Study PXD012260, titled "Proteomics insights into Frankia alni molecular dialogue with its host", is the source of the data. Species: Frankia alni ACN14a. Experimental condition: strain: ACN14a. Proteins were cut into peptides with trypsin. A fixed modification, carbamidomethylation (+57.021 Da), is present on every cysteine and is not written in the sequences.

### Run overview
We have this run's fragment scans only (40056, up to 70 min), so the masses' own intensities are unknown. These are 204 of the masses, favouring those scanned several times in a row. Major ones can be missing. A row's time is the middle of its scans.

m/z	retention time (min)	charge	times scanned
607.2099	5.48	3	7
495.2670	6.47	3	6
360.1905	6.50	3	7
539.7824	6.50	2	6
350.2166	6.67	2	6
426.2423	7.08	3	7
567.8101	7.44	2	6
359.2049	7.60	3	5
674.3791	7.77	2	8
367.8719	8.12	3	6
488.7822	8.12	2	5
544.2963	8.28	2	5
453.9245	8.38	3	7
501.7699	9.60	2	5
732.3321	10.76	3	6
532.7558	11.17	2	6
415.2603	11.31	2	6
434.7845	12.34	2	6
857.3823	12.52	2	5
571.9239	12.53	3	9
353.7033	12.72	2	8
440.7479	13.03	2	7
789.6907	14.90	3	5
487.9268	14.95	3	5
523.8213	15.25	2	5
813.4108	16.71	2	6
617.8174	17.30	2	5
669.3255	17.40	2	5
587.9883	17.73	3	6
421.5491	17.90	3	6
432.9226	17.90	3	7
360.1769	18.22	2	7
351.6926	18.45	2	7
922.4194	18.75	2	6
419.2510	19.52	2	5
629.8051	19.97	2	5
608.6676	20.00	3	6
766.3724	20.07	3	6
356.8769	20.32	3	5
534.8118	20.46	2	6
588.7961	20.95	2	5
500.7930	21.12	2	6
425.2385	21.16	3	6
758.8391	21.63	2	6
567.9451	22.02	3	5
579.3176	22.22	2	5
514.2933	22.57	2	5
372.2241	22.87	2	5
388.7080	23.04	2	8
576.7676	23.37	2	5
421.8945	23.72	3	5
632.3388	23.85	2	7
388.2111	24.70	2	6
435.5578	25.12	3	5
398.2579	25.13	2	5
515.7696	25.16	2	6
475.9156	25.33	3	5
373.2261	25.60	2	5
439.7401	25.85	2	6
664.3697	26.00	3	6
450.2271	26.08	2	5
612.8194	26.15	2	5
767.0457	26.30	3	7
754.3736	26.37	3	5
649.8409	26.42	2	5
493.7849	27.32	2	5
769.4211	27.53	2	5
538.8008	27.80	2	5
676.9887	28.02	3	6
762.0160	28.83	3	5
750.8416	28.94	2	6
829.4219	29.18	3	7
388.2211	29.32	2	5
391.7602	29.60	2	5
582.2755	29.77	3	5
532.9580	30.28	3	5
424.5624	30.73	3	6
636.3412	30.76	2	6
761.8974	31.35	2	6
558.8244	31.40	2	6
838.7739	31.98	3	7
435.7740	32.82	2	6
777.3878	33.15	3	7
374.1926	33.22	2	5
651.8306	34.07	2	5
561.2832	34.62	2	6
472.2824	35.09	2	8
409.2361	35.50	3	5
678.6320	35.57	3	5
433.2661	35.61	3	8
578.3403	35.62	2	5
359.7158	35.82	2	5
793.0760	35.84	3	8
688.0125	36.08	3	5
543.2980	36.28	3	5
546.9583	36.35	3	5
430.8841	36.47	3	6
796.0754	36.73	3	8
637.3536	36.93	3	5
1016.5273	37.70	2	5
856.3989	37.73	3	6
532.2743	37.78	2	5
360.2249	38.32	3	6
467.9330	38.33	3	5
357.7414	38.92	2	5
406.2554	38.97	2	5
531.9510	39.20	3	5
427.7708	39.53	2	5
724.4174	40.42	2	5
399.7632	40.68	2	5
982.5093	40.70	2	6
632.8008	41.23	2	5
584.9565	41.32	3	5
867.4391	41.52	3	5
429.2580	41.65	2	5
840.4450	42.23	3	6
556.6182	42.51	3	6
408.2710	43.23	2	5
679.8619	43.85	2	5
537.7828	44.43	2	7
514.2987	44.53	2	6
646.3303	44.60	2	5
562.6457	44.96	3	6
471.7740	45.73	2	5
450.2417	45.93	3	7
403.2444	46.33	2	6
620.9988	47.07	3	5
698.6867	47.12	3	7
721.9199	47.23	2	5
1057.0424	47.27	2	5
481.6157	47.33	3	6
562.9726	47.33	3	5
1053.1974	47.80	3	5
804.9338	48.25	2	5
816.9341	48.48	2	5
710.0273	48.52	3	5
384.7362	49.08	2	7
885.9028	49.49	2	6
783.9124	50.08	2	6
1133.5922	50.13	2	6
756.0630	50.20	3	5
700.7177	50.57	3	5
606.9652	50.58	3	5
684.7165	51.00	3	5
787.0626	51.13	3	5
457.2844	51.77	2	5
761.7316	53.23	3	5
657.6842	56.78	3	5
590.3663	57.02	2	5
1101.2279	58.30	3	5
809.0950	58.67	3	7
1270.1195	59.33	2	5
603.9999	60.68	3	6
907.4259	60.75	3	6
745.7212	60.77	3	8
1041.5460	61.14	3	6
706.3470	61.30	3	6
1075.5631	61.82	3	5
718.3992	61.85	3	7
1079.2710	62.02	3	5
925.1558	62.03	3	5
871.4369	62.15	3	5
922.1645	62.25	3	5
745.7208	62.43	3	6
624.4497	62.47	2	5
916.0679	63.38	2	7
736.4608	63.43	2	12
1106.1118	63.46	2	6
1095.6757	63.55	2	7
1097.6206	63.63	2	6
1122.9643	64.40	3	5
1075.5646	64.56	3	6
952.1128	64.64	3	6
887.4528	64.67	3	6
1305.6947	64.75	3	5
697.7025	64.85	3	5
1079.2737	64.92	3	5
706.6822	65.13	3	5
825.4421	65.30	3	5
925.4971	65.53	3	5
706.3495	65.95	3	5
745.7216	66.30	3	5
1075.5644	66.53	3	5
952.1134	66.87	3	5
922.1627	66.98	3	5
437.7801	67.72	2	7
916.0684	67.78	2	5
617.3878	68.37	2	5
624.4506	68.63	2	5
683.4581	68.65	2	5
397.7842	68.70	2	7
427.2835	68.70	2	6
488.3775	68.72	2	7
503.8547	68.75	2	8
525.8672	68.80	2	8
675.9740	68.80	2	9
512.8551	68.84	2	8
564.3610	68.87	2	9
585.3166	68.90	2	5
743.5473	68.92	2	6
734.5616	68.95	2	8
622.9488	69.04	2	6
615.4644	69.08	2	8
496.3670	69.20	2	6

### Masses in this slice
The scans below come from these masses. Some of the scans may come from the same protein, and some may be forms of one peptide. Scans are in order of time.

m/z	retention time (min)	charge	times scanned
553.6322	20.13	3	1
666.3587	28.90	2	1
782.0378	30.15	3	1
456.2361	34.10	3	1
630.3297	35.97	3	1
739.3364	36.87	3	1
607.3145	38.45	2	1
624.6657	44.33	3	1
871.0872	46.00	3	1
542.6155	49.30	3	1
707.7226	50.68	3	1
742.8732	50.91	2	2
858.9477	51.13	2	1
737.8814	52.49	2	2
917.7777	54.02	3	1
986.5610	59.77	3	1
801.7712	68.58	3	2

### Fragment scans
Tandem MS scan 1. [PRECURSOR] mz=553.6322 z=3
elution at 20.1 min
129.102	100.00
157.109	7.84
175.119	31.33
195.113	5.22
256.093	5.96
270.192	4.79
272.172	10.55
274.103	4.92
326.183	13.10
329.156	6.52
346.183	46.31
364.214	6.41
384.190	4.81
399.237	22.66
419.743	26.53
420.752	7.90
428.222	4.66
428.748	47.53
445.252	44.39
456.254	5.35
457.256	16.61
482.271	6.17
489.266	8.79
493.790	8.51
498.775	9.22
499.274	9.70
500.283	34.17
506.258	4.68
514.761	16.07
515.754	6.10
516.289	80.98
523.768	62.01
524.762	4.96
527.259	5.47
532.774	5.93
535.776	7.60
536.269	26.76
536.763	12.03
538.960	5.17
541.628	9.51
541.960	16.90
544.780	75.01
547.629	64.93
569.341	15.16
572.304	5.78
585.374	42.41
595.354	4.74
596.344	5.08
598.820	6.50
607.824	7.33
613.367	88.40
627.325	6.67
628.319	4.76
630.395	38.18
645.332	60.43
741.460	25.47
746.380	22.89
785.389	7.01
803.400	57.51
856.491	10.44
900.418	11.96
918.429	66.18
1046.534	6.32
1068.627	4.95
Proposed peptide: RIETLKDGTEAVGNR
Probability correct: 0.99
Other contenders: n/a
What each peak is:
613.367 b5+
516.289 y5+
918.429 y9+
547.629 parent-H2O+++
523.768 y10++
645.332 y6+
803.400 y8+
428.748 b7++
346.183 y3+
445.252 y4+
585.374 a5+
500.283 b4+
175.119 y1+
419.743 b7-H2O++
741.460 b6+
746.380 y7+
399.237 b3+
457.256 b8++
514.761 y10-H2O++
900.418 y9-H2O+
856.491 b7+
499.274 b9-NH3++
498.775 b9-H2O++
157.109 y1-H2O+
607.824 b11++
785.389 y8-H2O+
627.325 y6-H2O+
329.156 y3-NH3+
598.820 b11-H2O++
482.271 b4-H2O+
256.093 internal DGT-H2O
572.304 b10++
596.344 b5-NH3+
274.103 internal DGT
270.192 b2+
595.354 b5-H2O+
428.222 y4-NH3+

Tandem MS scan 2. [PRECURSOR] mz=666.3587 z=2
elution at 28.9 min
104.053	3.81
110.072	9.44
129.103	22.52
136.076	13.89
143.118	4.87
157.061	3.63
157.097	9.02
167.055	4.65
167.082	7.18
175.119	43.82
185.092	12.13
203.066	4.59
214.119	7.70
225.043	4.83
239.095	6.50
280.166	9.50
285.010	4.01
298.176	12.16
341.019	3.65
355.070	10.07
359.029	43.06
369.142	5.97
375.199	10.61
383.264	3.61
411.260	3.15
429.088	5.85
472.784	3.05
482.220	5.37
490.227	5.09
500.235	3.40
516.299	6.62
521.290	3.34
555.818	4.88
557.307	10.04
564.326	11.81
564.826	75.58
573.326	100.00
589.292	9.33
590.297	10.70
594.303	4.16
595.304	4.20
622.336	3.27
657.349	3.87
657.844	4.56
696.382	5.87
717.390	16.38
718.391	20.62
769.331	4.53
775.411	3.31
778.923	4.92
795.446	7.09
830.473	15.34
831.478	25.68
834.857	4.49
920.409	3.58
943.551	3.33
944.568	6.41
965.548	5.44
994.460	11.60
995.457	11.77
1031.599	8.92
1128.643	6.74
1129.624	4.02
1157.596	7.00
Proposed peptide: ADYGLVRPGVER
Probability correct: 0.40
Other contenders: n/a
What each peak is:
573.326 y10++
175.119 y1+
136.076 imm. Y
564.326 y10-H2O++
557.307 y5+
795.446 y7-NH3+
1157.596 b11+
696.382 y6-NH3+
965.548 y9-NH3+
657.844 parent-NH3++
657.349 parent-H2O++
775.411 b7+
Likely also present: SDPSIIKVDAER/2 at m/z 665.35, with b2+ 203.066, y3+ 375.199, y4+ 490.227, b5+ 500.235, y5+ 589.292, y6+ 717.390, y7+ 830.473

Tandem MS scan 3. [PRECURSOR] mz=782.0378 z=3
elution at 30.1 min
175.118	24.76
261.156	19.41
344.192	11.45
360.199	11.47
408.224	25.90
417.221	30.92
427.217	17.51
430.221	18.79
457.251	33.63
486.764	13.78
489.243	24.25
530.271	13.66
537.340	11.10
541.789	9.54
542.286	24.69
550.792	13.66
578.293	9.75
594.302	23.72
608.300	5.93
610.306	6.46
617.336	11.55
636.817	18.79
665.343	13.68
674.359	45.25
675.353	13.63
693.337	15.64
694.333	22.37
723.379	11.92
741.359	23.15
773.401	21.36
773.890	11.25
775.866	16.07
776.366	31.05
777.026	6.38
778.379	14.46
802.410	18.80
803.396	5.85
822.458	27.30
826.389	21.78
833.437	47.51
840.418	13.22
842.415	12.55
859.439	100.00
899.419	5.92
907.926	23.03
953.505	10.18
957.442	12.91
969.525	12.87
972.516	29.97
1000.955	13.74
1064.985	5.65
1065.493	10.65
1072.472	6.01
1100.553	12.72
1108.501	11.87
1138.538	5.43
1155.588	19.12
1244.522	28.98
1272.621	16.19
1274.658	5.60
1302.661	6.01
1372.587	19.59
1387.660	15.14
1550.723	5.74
Proposed peptide: KSGAWYTYDGDQLGQGKENAR
Probability correct: 0.99
Other contenders: n/a
What each peak is:
859.439 y8+
674.359 y6+
776.366 parent-NH3+++
972.516 y9+
1244.522 b11+
175.118 y1+
542.286 y10-NH3++
489.243 y4+
907.926 y16++
694.333 y13++
826.389 y15++
1372.587 b12+
802.410 y7+
430.221 y8++
636.817 y12++
1272.621 y12+
775.866 y14++
693.337 b6+
1387.660 y13+
486.764 y9++
1000.955 y17++
665.343 a6+
530.271 b5+
550.792 y10++
957.442 b8+
842.415 y8-NH3+
1108.501 y20++
617.336 y5+
360.199 y3+
344.192 b4+
1065.493 y19++ M+1
541.789 y10-H2O++
1072.472 b9+
608.300 y11++
899.419 y16-NH3++
1550.723 y14+
1064.985 y19++

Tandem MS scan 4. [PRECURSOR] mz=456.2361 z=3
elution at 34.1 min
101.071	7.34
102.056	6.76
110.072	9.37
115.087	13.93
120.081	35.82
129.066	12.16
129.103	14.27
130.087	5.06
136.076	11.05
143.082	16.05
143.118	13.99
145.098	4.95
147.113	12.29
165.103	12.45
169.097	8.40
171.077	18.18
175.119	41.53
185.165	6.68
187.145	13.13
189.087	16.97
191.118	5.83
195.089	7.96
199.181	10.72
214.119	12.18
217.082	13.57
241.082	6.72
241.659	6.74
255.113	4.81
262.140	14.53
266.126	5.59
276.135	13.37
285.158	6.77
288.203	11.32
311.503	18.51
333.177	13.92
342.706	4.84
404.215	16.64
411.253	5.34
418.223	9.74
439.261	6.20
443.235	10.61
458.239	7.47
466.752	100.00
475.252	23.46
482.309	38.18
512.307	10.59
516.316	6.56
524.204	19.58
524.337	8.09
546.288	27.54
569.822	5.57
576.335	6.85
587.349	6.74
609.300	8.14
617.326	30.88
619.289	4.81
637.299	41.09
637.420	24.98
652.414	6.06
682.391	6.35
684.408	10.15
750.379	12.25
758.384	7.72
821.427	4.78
Proposed peptide: GHAEELLAAAAADK
Probability correct: 0.99
Other contenders: n/a
What each peak is:
637.299 b6+
617.326 y7+
546.288 y6+
475.252 y5+
404.215 y4+
262.140 y2+
129.103 y1-H2O+
333.177 y3+
147.113 y1+
750.379 b7+
214.119 internal AAA
110.072 imm. H
609.300 a6+
195.089 b2+
285.158 internal AAAA
102.056 imm. E
266.126 b3+
130.087 y1-NH3+
619.289 b6-H2O+

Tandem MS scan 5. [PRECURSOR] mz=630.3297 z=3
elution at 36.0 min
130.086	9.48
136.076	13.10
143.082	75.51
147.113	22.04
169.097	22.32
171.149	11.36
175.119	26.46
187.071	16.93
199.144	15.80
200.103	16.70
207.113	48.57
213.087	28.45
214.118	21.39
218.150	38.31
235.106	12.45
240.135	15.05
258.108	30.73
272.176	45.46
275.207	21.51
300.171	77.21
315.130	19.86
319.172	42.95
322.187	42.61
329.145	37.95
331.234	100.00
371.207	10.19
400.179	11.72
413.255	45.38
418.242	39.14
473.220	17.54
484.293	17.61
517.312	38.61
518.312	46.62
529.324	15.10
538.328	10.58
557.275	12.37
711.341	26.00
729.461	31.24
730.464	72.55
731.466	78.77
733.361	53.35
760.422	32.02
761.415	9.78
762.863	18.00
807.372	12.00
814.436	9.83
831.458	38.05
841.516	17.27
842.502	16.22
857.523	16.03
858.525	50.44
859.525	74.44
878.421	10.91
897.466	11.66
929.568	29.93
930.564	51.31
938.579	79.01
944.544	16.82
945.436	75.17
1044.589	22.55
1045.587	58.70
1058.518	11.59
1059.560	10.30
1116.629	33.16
Proposed peptide: SFLRDNPDLANEIEKK
Probability correct: 0.99
Other contenders: n/a
What each peak is:
945.436 b8+
733.361 b6+
207.113 a2+
831.458 y7+
760.422 y6+
147.113 y1+
275.207 y2+
473.220 b8++
944.544 y8+
235.106 b2+
1058.518 b9+
1059.560 y9+
814.436 y7-NH3+
130.086 y1-NH3+
Likely also present: AAADAQVLVVGSR/2 at m/z 628.85, with b2+ 143.082, y1+ 175.119, b3+ 214.118, y3+ 319.172, b4+ 329.145, b5+ 400.179, y4+ 418.242, y5+ 517.312, y7+ 729.461, y8+ 857.523

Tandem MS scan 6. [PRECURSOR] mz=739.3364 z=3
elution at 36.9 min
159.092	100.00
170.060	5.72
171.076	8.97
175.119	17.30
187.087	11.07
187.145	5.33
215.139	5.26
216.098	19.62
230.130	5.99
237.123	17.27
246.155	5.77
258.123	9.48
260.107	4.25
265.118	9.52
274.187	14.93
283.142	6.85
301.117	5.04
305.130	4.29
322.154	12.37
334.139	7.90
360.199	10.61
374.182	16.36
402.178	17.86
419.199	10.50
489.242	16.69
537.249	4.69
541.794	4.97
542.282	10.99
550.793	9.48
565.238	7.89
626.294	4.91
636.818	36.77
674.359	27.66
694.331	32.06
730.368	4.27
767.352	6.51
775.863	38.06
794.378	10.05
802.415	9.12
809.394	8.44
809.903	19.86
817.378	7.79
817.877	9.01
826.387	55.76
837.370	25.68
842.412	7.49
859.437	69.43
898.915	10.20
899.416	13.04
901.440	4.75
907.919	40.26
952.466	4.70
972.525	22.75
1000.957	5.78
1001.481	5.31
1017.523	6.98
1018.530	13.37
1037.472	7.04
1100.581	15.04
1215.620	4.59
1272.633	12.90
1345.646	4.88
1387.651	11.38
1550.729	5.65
Relative to scan 3, the neutral mass is about 128.10 Da lighter. Recurring here: scan 3's y12++, y13+, y13++, y14+, y14++, y15++, y16++ and y17++. Shifted by that mass: that scan's b6+ to 565.238 (b5+ here).
Proposed peptide: SGAWYTYDGDQLGQGKENAR
Probability correct: 0.99
Other contenders: n/a
What each peak is:
159.092 imm. W
859.437 y8+
826.387 y15++
907.919 y16++
775.863 y14++
636.818 y12++
694.331 y13++
674.359 y6+
972.525 y9+
216.098 b3+
402.178 b4+
175.119 y1+
237.123 internal YT-CO
489.242 y4+
374.182 a4+
1100.581 y10+
899.416 y16-H2O++ M+1
1272.633 y12+
1387.651 y13+
542.282 y10-NH3++
360.199 y3+
898.915 y16-H2O++
265.118 internal YT
258.123 internal AW
550.793 y10++
802.415 y7+
817.877 y15-NH3++
565.238 b5+
817.378 y15-H2O++
842.412 y8-NH3+
767.352 y14-NH3++
230.130 internal AW-CO
1000.957 y17++
246.155 y2+
1550.729 y14+
301.117 internal GDQ
541.794 y10-H2O++
537.249 a5+

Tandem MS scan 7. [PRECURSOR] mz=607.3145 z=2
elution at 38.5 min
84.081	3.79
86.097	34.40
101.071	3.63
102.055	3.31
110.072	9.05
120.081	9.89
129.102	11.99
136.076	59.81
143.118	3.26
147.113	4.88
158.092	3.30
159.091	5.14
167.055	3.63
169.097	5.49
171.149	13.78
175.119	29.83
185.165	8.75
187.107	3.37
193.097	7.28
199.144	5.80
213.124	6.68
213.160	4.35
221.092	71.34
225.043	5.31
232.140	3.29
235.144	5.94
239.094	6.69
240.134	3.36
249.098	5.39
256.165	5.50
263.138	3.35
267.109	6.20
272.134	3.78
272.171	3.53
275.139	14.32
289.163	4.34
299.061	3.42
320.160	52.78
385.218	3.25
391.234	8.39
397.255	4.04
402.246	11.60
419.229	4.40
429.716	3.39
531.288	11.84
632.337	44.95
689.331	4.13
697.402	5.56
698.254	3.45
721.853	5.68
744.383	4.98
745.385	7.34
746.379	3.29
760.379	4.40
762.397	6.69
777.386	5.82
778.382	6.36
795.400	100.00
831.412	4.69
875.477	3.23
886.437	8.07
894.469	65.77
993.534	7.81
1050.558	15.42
Proposed peptide: YGVVYTELNR
Probability correct: 0.99
Other contenders: n/a
What each peak is:
795.400 y6+
221.092 b2+
894.469 y7+
136.076 imm. Y
320.160 b3+
632.337 y5+
86.097 imm. L/I
175.119 y1+
1050.558 y9+
171.149 internal VV-CO
531.288 y4+
402.246 y3+
391.234 a4+
993.534 y8+
193.097 a2+
235.144 internal VY-CO
777.386 y6-H2O+
199.144 internal VV
256.165 internal GVV
419.229 b4+
289.163 y2+
272.134 y2-NH3+
263.138 internal VY
102.055 imm. E
158.092 y1-NH3+
385.218 y3-NH3+

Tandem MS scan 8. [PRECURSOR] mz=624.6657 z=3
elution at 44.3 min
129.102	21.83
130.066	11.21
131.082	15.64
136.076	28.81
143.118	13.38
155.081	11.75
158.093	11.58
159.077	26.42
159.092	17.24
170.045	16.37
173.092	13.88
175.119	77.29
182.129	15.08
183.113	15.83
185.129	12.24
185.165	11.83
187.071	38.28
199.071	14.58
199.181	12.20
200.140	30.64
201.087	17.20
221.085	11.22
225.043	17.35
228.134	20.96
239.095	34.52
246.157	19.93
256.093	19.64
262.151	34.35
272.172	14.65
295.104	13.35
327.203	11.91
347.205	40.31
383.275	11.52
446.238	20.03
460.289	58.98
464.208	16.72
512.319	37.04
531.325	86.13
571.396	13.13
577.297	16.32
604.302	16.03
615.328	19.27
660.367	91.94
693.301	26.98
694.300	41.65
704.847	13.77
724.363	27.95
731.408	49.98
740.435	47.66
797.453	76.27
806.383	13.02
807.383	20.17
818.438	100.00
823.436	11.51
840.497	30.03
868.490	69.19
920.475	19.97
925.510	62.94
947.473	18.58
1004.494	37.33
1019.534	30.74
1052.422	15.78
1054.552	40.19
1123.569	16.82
Proposed peptide: RLLELDGAGESAEALTAR
Probability correct: 0.99
Other contenders: n/a
What each peak is:
818.438 y8+
660.367 y6+
531.325 y5+
175.119 y1+
797.453 b7+
868.490 b8+
925.510 b9+
460.289 y4+
731.408 y7+
740.435 b6+
347.205 y3+
1054.552 b10+
1004.494 y10+
512.319 b4+
840.497 a8+
159.077 internal SA
246.157 y2+
947.473 y9+
201.087 internal AE
1123.569 b11-H2O+
131.082 internal SA-CO
173.092 internal TA
185.129 internal AL
155.081 internal TA-H2O
158.093 y1-NH3+
383.275 b3+
Likely also present: EGHADEVGDAAVFLSSDR/3 at m/z 625.62, with b2+ 187.071, y4+ 464.208, y5+ 577.297, y6+ 724.363, y7+ 823.436, b11+ 1052.422

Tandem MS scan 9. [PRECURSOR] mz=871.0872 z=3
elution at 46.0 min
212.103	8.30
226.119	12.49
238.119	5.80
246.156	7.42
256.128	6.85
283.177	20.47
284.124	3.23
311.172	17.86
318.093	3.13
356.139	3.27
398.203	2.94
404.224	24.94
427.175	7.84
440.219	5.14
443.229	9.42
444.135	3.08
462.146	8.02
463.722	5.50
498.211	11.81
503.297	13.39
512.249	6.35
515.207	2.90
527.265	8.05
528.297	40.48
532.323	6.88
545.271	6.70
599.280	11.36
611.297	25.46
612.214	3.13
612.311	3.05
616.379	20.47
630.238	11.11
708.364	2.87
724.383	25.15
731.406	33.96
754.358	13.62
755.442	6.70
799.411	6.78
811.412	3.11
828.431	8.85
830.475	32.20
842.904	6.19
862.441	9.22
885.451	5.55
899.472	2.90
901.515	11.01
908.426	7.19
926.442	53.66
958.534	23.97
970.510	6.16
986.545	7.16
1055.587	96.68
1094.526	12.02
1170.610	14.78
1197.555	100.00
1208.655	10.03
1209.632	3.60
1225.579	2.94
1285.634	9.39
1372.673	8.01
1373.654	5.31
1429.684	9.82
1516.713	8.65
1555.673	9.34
Proposed peptide: M(ox)AHAALISDPASGSDDPGAVDLVSAAR isolated at M+1
Probability correct: 0.95
Other contenders: n/a
What each peak is:
1055.587 y11+
926.442 b9+
528.297 y11++
731.406 y7+
830.475 y8+
611.297 b6+
724.383 b7+
404.224 y4+
958.534 y10+
616.379 y6+
1170.610 y12+
503.297 y5+
226.119 internal PGA
1094.526 b11+
498.211 b5+
901.515 y9+
1429.684 y15+
1285.634 y13+
1555.673 b16+
862.441 b9-CH4SO+
1516.713 y16+
1372.673 y14+
427.175 b4+
246.156 y2+
908.426 b9-H2O+
256.128 internal PAS
512.249 b10++
842.904 y18++
238.119 internal PAS-H2O
463.722 b9++
356.139 b3+
284.124 internal DPA
318.093 internal SDD
811.412 b8+
515.207 internal PASGSD

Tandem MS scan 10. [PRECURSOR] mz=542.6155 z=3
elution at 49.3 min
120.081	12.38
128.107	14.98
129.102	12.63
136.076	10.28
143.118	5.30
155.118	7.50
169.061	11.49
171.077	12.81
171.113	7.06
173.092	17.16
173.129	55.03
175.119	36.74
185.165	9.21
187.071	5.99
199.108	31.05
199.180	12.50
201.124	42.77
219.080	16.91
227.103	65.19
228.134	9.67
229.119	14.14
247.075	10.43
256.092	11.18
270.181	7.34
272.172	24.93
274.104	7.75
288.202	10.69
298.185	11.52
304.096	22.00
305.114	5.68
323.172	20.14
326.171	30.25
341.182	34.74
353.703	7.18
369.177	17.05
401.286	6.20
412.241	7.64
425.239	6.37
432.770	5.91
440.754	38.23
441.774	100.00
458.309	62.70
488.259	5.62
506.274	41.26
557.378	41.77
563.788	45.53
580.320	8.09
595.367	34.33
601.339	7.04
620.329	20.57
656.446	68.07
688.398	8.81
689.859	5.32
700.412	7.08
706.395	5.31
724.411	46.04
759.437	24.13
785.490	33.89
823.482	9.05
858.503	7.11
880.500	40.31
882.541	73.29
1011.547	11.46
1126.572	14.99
Proposed peptide: EGSLIDMGVEHGIIR
Probability correct: 0.99
Other contenders: n/a
What each peak is:
458.309 y4+
724.411 y6+
563.788 y10++
506.274 y9++
880.500 y8+
440.754 y8++
175.119 y1+
595.367 y5+
304.096 internal DMG
620.329 y11++
369.177 b4-H2O+
1126.572 y10+
298.185 y5++
169.061 b2-H2O+
1011.547 y9+
256.092 b3-H2O+
288.202 y2+
823.482 y7+
274.104 b3+
412.241 y7++
353.703 y6-H2O++
401.286 y3+
187.071 b2+
706.395 y6-H2O+
Likely also present: VLGLVLAGGAGR/2 at m/z 541.84, with b3+ 270.181, y6+ 488.259, y7+ 601.339, y8+ 700.412

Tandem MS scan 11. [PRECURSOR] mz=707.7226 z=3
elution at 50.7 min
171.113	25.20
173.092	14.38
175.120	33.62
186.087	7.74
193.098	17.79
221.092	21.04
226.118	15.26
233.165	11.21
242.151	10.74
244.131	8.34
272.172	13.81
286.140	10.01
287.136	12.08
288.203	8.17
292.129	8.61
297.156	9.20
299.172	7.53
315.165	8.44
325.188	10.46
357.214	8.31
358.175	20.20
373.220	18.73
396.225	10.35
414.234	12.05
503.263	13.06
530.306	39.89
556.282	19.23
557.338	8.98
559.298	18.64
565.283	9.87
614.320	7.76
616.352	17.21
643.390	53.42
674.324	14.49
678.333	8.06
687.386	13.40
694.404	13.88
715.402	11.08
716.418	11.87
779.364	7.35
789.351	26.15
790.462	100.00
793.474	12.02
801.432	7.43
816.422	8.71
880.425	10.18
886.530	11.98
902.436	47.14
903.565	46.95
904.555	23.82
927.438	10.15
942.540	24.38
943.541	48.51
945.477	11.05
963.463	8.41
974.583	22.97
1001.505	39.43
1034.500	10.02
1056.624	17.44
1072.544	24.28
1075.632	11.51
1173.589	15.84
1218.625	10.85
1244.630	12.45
Proposed peptide: KMTAALANSGTTAIFINQLR
Probability correct: 0.99
Other contenders: n/a
What each peak is:
790.462 y6+
643.390 y5+
530.306 y4+
175.120 y1+
974.583 y8+
616.352 b6+
226.118 internal TAA-H2O
687.386 b7+
503.263 b5+
886.530 y7-NH3+
1075.632 y9+
945.477 b10+
1218.625 b13+
565.283 b12-H2O++
244.131 internal TAA
357.214 internal TAAL
288.203 y2+
299.172 internal LAN
801.432 b8+

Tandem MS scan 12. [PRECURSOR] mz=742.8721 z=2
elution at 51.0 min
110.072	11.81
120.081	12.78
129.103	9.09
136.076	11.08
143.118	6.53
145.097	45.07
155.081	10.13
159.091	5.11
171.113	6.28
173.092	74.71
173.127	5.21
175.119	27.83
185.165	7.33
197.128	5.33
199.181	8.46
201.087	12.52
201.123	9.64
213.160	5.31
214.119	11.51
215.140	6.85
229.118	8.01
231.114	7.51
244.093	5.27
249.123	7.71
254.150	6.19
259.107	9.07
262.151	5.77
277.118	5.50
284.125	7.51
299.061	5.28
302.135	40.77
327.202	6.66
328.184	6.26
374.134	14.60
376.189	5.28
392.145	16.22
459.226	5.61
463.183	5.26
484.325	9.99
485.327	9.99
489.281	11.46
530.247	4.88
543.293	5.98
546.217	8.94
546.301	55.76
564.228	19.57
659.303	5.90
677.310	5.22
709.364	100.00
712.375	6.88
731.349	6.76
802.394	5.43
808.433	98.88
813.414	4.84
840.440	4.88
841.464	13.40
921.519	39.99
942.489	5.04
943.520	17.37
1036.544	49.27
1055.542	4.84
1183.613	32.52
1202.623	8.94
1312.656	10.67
Proposed peptide: TAEFDIVYGGGISR
Probability correct: 0.99
Other contenders: n/a
What each peak is:
709.364 y7+
808.433 y8+
173.092 b2+
546.301 y6+
1036.544 y10+
145.097 a2+
302.135 b3+
921.519 y9+
1183.613 y11+
175.119 y1+
564.228 b5+
392.145 internal EFD
374.134 internal EFD-H2O
120.081 imm. F
201.087 internal AE
489.281 y5+
136.076 imm. Y
1312.656 y12+
155.081 b2-H2O+
201.123 internal IS
259.107 internal EF-H2O
546.217 b5-H2O+
229.118 internal DI
249.123 internal EF-CO
284.125 b3-H2O+
185.165 internal IV-CO
143.118 internal GI-CO
171.113 internal GI
328.184 internal DIV
659.303 b6-H2O+
262.151 y2+
277.118 internal EF
213.160 internal IV
376.189 internal FDI
463.183 internal AEFD
677.310 b6+
173.127 internal IS-CO

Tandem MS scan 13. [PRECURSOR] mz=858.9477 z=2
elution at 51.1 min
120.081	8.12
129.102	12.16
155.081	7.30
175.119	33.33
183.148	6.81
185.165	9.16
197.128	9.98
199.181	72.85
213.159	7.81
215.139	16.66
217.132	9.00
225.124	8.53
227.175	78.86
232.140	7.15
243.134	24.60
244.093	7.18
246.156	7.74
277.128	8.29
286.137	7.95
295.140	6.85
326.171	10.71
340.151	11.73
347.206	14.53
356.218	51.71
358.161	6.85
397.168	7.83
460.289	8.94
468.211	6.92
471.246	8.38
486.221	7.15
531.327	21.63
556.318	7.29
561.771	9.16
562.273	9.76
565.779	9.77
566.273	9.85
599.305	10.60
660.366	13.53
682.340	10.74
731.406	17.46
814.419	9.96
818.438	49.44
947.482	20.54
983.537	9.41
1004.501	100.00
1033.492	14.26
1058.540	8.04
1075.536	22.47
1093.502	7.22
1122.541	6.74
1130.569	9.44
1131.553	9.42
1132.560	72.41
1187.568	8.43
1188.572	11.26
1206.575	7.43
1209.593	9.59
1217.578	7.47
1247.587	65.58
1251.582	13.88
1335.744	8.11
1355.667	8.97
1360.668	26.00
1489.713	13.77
Proposed peptide: LLELDGAGESAEALTAR isolated at M+1
Probability correct: 0.99
Other contenders: n/a
What each peak is:
1004.501 y10+
227.175 b2+
199.181 a2+
1132.560 y12+
1247.587 y13+
356.218 b3+
818.438 y8+
175.119 y1+
1360.668 y14+
243.134 internal LE
1075.536 y11+
531.327 y5+
947.482 y9+
731.406 y7+
215.139 internal LT
347.206 y3+
1489.713 y15+
660.366 y6+
340.151 internal ELD-H2O
197.128 internal LT-H2O
460.289 y4+
225.124 internal LE-H2O
471.246 internal LELD
286.137 internal LDG
246.156 y2+
244.093 internal DGA
358.161 internal ELD

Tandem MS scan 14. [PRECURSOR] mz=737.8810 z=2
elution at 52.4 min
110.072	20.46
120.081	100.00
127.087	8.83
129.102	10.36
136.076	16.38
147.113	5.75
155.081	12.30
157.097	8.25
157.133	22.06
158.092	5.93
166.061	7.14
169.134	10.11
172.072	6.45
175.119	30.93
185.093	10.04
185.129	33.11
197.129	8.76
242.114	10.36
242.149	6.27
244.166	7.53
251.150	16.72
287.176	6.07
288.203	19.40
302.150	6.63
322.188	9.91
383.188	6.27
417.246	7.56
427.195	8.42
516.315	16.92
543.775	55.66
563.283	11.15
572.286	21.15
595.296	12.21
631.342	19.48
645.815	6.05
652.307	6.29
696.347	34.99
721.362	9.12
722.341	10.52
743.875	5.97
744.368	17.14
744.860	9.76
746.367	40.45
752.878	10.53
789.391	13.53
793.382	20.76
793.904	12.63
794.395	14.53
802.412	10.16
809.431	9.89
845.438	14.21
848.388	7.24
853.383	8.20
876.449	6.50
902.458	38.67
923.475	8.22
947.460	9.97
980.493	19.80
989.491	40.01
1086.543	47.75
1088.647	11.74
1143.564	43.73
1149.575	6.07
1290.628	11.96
Proposed peptide: LAFGPSGVDDVELR
Probability correct: 0.99
Other contenders: n/a
What each peak is:
120.081 imm. F
543.775 y10++
1086.543 y10+
1143.564 y11+
746.367 y6+
989.491 y9+
902.458 y8+
185.129 b2+
175.119 y1+
157.133 a2+
572.286 y11++
631.342 y5+
288.203 y2+
516.315 y4+
845.438 y7+
155.081 internal GP
1290.628 y12+
563.283 y11-H2O++
129.102 internal GV-CO
242.114 internal GPS
185.093 internal PS
127.087 internal GP-CO
157.097 internal GV
417.246 y3+
302.150 internal FGP
645.815 y12++
158.092 y1-NH3+
Likely also present: APDVHCLPVGNAGNITAYWR/3 at m/z 737.70, with y4+ 595.296, y5+ 696.347, y6+ 809.431, y7+ 923.475, y8+ 980.493

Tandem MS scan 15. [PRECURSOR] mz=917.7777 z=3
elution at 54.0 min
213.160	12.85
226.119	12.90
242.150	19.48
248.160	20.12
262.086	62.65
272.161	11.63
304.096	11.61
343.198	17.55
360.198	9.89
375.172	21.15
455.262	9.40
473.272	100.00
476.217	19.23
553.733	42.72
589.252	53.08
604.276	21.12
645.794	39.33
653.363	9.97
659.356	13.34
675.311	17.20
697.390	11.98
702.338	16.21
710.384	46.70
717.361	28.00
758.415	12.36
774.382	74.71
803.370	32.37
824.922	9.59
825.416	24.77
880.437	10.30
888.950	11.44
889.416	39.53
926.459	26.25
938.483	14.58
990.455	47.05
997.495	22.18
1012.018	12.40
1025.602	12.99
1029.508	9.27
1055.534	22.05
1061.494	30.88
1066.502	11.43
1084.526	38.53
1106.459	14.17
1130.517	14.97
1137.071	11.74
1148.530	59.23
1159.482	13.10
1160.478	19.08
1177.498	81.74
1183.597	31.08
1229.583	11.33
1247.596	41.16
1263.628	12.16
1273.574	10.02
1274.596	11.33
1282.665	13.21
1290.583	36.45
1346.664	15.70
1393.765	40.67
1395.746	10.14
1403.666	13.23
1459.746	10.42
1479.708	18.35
Proposed peptide: no reliable match

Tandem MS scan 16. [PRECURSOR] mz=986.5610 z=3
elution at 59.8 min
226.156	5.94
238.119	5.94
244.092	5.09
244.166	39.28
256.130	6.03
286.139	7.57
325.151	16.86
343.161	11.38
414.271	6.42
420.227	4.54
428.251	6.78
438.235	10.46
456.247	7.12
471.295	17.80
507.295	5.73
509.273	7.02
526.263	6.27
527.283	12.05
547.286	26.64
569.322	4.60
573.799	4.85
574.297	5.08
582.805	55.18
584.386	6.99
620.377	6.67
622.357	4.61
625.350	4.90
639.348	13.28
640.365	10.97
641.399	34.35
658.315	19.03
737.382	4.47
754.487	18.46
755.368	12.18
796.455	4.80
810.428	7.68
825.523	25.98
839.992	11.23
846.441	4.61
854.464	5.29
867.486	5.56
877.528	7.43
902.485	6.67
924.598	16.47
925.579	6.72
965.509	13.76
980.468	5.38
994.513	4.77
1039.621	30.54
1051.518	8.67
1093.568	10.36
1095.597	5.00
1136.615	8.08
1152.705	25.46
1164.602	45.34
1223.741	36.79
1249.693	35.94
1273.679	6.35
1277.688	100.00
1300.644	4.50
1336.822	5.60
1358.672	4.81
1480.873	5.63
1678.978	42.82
Proposed peptide: LGDDTRPPIQAIPTGSIALDVALGIGGLPK isolated at M+2
Probability correct: 0.99
Other contenders: n/a
What each peak is:
1277.688 b12+
582.805 b11++
1164.602 b11+
1678.978 y18+
244.166 y2+
1223.741 y13+
1249.693 a12+
641.399 y7+
1039.621 y11+
547.286 b10++
825.523 y9+
1152.705 y12+
658.315 b6+
754.487 y8+
471.295 y5+
924.598 y10+
965.509 b9+
639.348 b12++
755.368 b7+
527.283 internal PTGSIA
343.161 internal PTGS
839.992 y18++
1093.568 b10+
1136.615 a11+
810.428 b16++
286.139 b3+
456.247 internal PTGSI
620.377 internal PPIQAI
902.485 b18++
414.271 y4+
256.130 internal PTG
226.156 y2-H2O+
238.119 internal PTG-H2O
507.295 internal PPIQA
1480.873 y16+
1336.822 y14+
574.297 b11-NH3++
573.799 b11-H2O++

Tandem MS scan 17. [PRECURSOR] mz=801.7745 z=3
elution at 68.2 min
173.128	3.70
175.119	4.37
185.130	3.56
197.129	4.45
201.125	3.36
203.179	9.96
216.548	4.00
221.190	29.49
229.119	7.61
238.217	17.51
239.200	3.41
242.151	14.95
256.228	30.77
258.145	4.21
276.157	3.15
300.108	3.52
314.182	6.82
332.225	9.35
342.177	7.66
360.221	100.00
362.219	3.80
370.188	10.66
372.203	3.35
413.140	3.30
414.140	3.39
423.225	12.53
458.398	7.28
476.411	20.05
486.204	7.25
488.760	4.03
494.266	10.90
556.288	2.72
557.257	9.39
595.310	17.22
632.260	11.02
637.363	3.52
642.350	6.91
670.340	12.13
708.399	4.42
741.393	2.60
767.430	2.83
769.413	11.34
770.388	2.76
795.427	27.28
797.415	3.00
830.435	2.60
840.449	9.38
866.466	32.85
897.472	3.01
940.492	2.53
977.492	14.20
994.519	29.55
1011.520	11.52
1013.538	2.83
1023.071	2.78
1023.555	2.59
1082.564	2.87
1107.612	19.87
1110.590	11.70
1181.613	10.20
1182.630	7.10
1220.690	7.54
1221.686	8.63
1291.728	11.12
Proposed peptide: no reliable match

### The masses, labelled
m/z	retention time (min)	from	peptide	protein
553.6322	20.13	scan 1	RIETLKDGTEAVGNR	recA
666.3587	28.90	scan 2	ADYGLVRPGVER (only a guess)	recN, if the peptide is right
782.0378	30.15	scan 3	KSGAWYTYDGDQLGQGKENAR	recA
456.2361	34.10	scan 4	GHAEELLAAAAADK	recN
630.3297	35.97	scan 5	SFLRDNPDLANEIEKK	recA
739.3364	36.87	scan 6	SGAWYTYDGDQLGQGKENAR	recA
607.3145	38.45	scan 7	YGVVYTELNR	recN
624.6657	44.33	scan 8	RLLELDGAGESAEALTAR	recN
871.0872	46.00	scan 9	M(ox)AHAALISDPASGSDDPGAVDLVSAAR isolated at M+1	recN
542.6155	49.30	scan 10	EGSLIDMGVEHGIIR	recA
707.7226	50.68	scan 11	KMTAALANSGTTAIFINQLR	recA
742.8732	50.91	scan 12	TAEFDIVYGGGISR	recA
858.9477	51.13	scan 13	LLELDGAGESAEALTAR isolated at M+1	recN
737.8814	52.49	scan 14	LAFGPSGVDDVELR	recN
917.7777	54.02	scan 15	no label	-
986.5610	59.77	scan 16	LGDDTRPPIQAIPTGSIALDVALGIGGLPK isolated at M+2	recA
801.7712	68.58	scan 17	no label	-

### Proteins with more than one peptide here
- Scans 1, 3, 5, 6, 10, 11, 12 and 16: 8 peptides of Protein RecA (recA, Q0RDW5). These scans cover residues 30-59, 178-197, 228-242 and 258-323 of its 346 residues.
- Scans 4, 7, 8, 9, 13 and 14: 6 peptides of DNA repair protein RecN (recN, Q0RFC5). These scans cover residues 166-175, 236-262, 344-361, 425-438 and 568-581 of its 584 residues. Scan 2 may belong here too.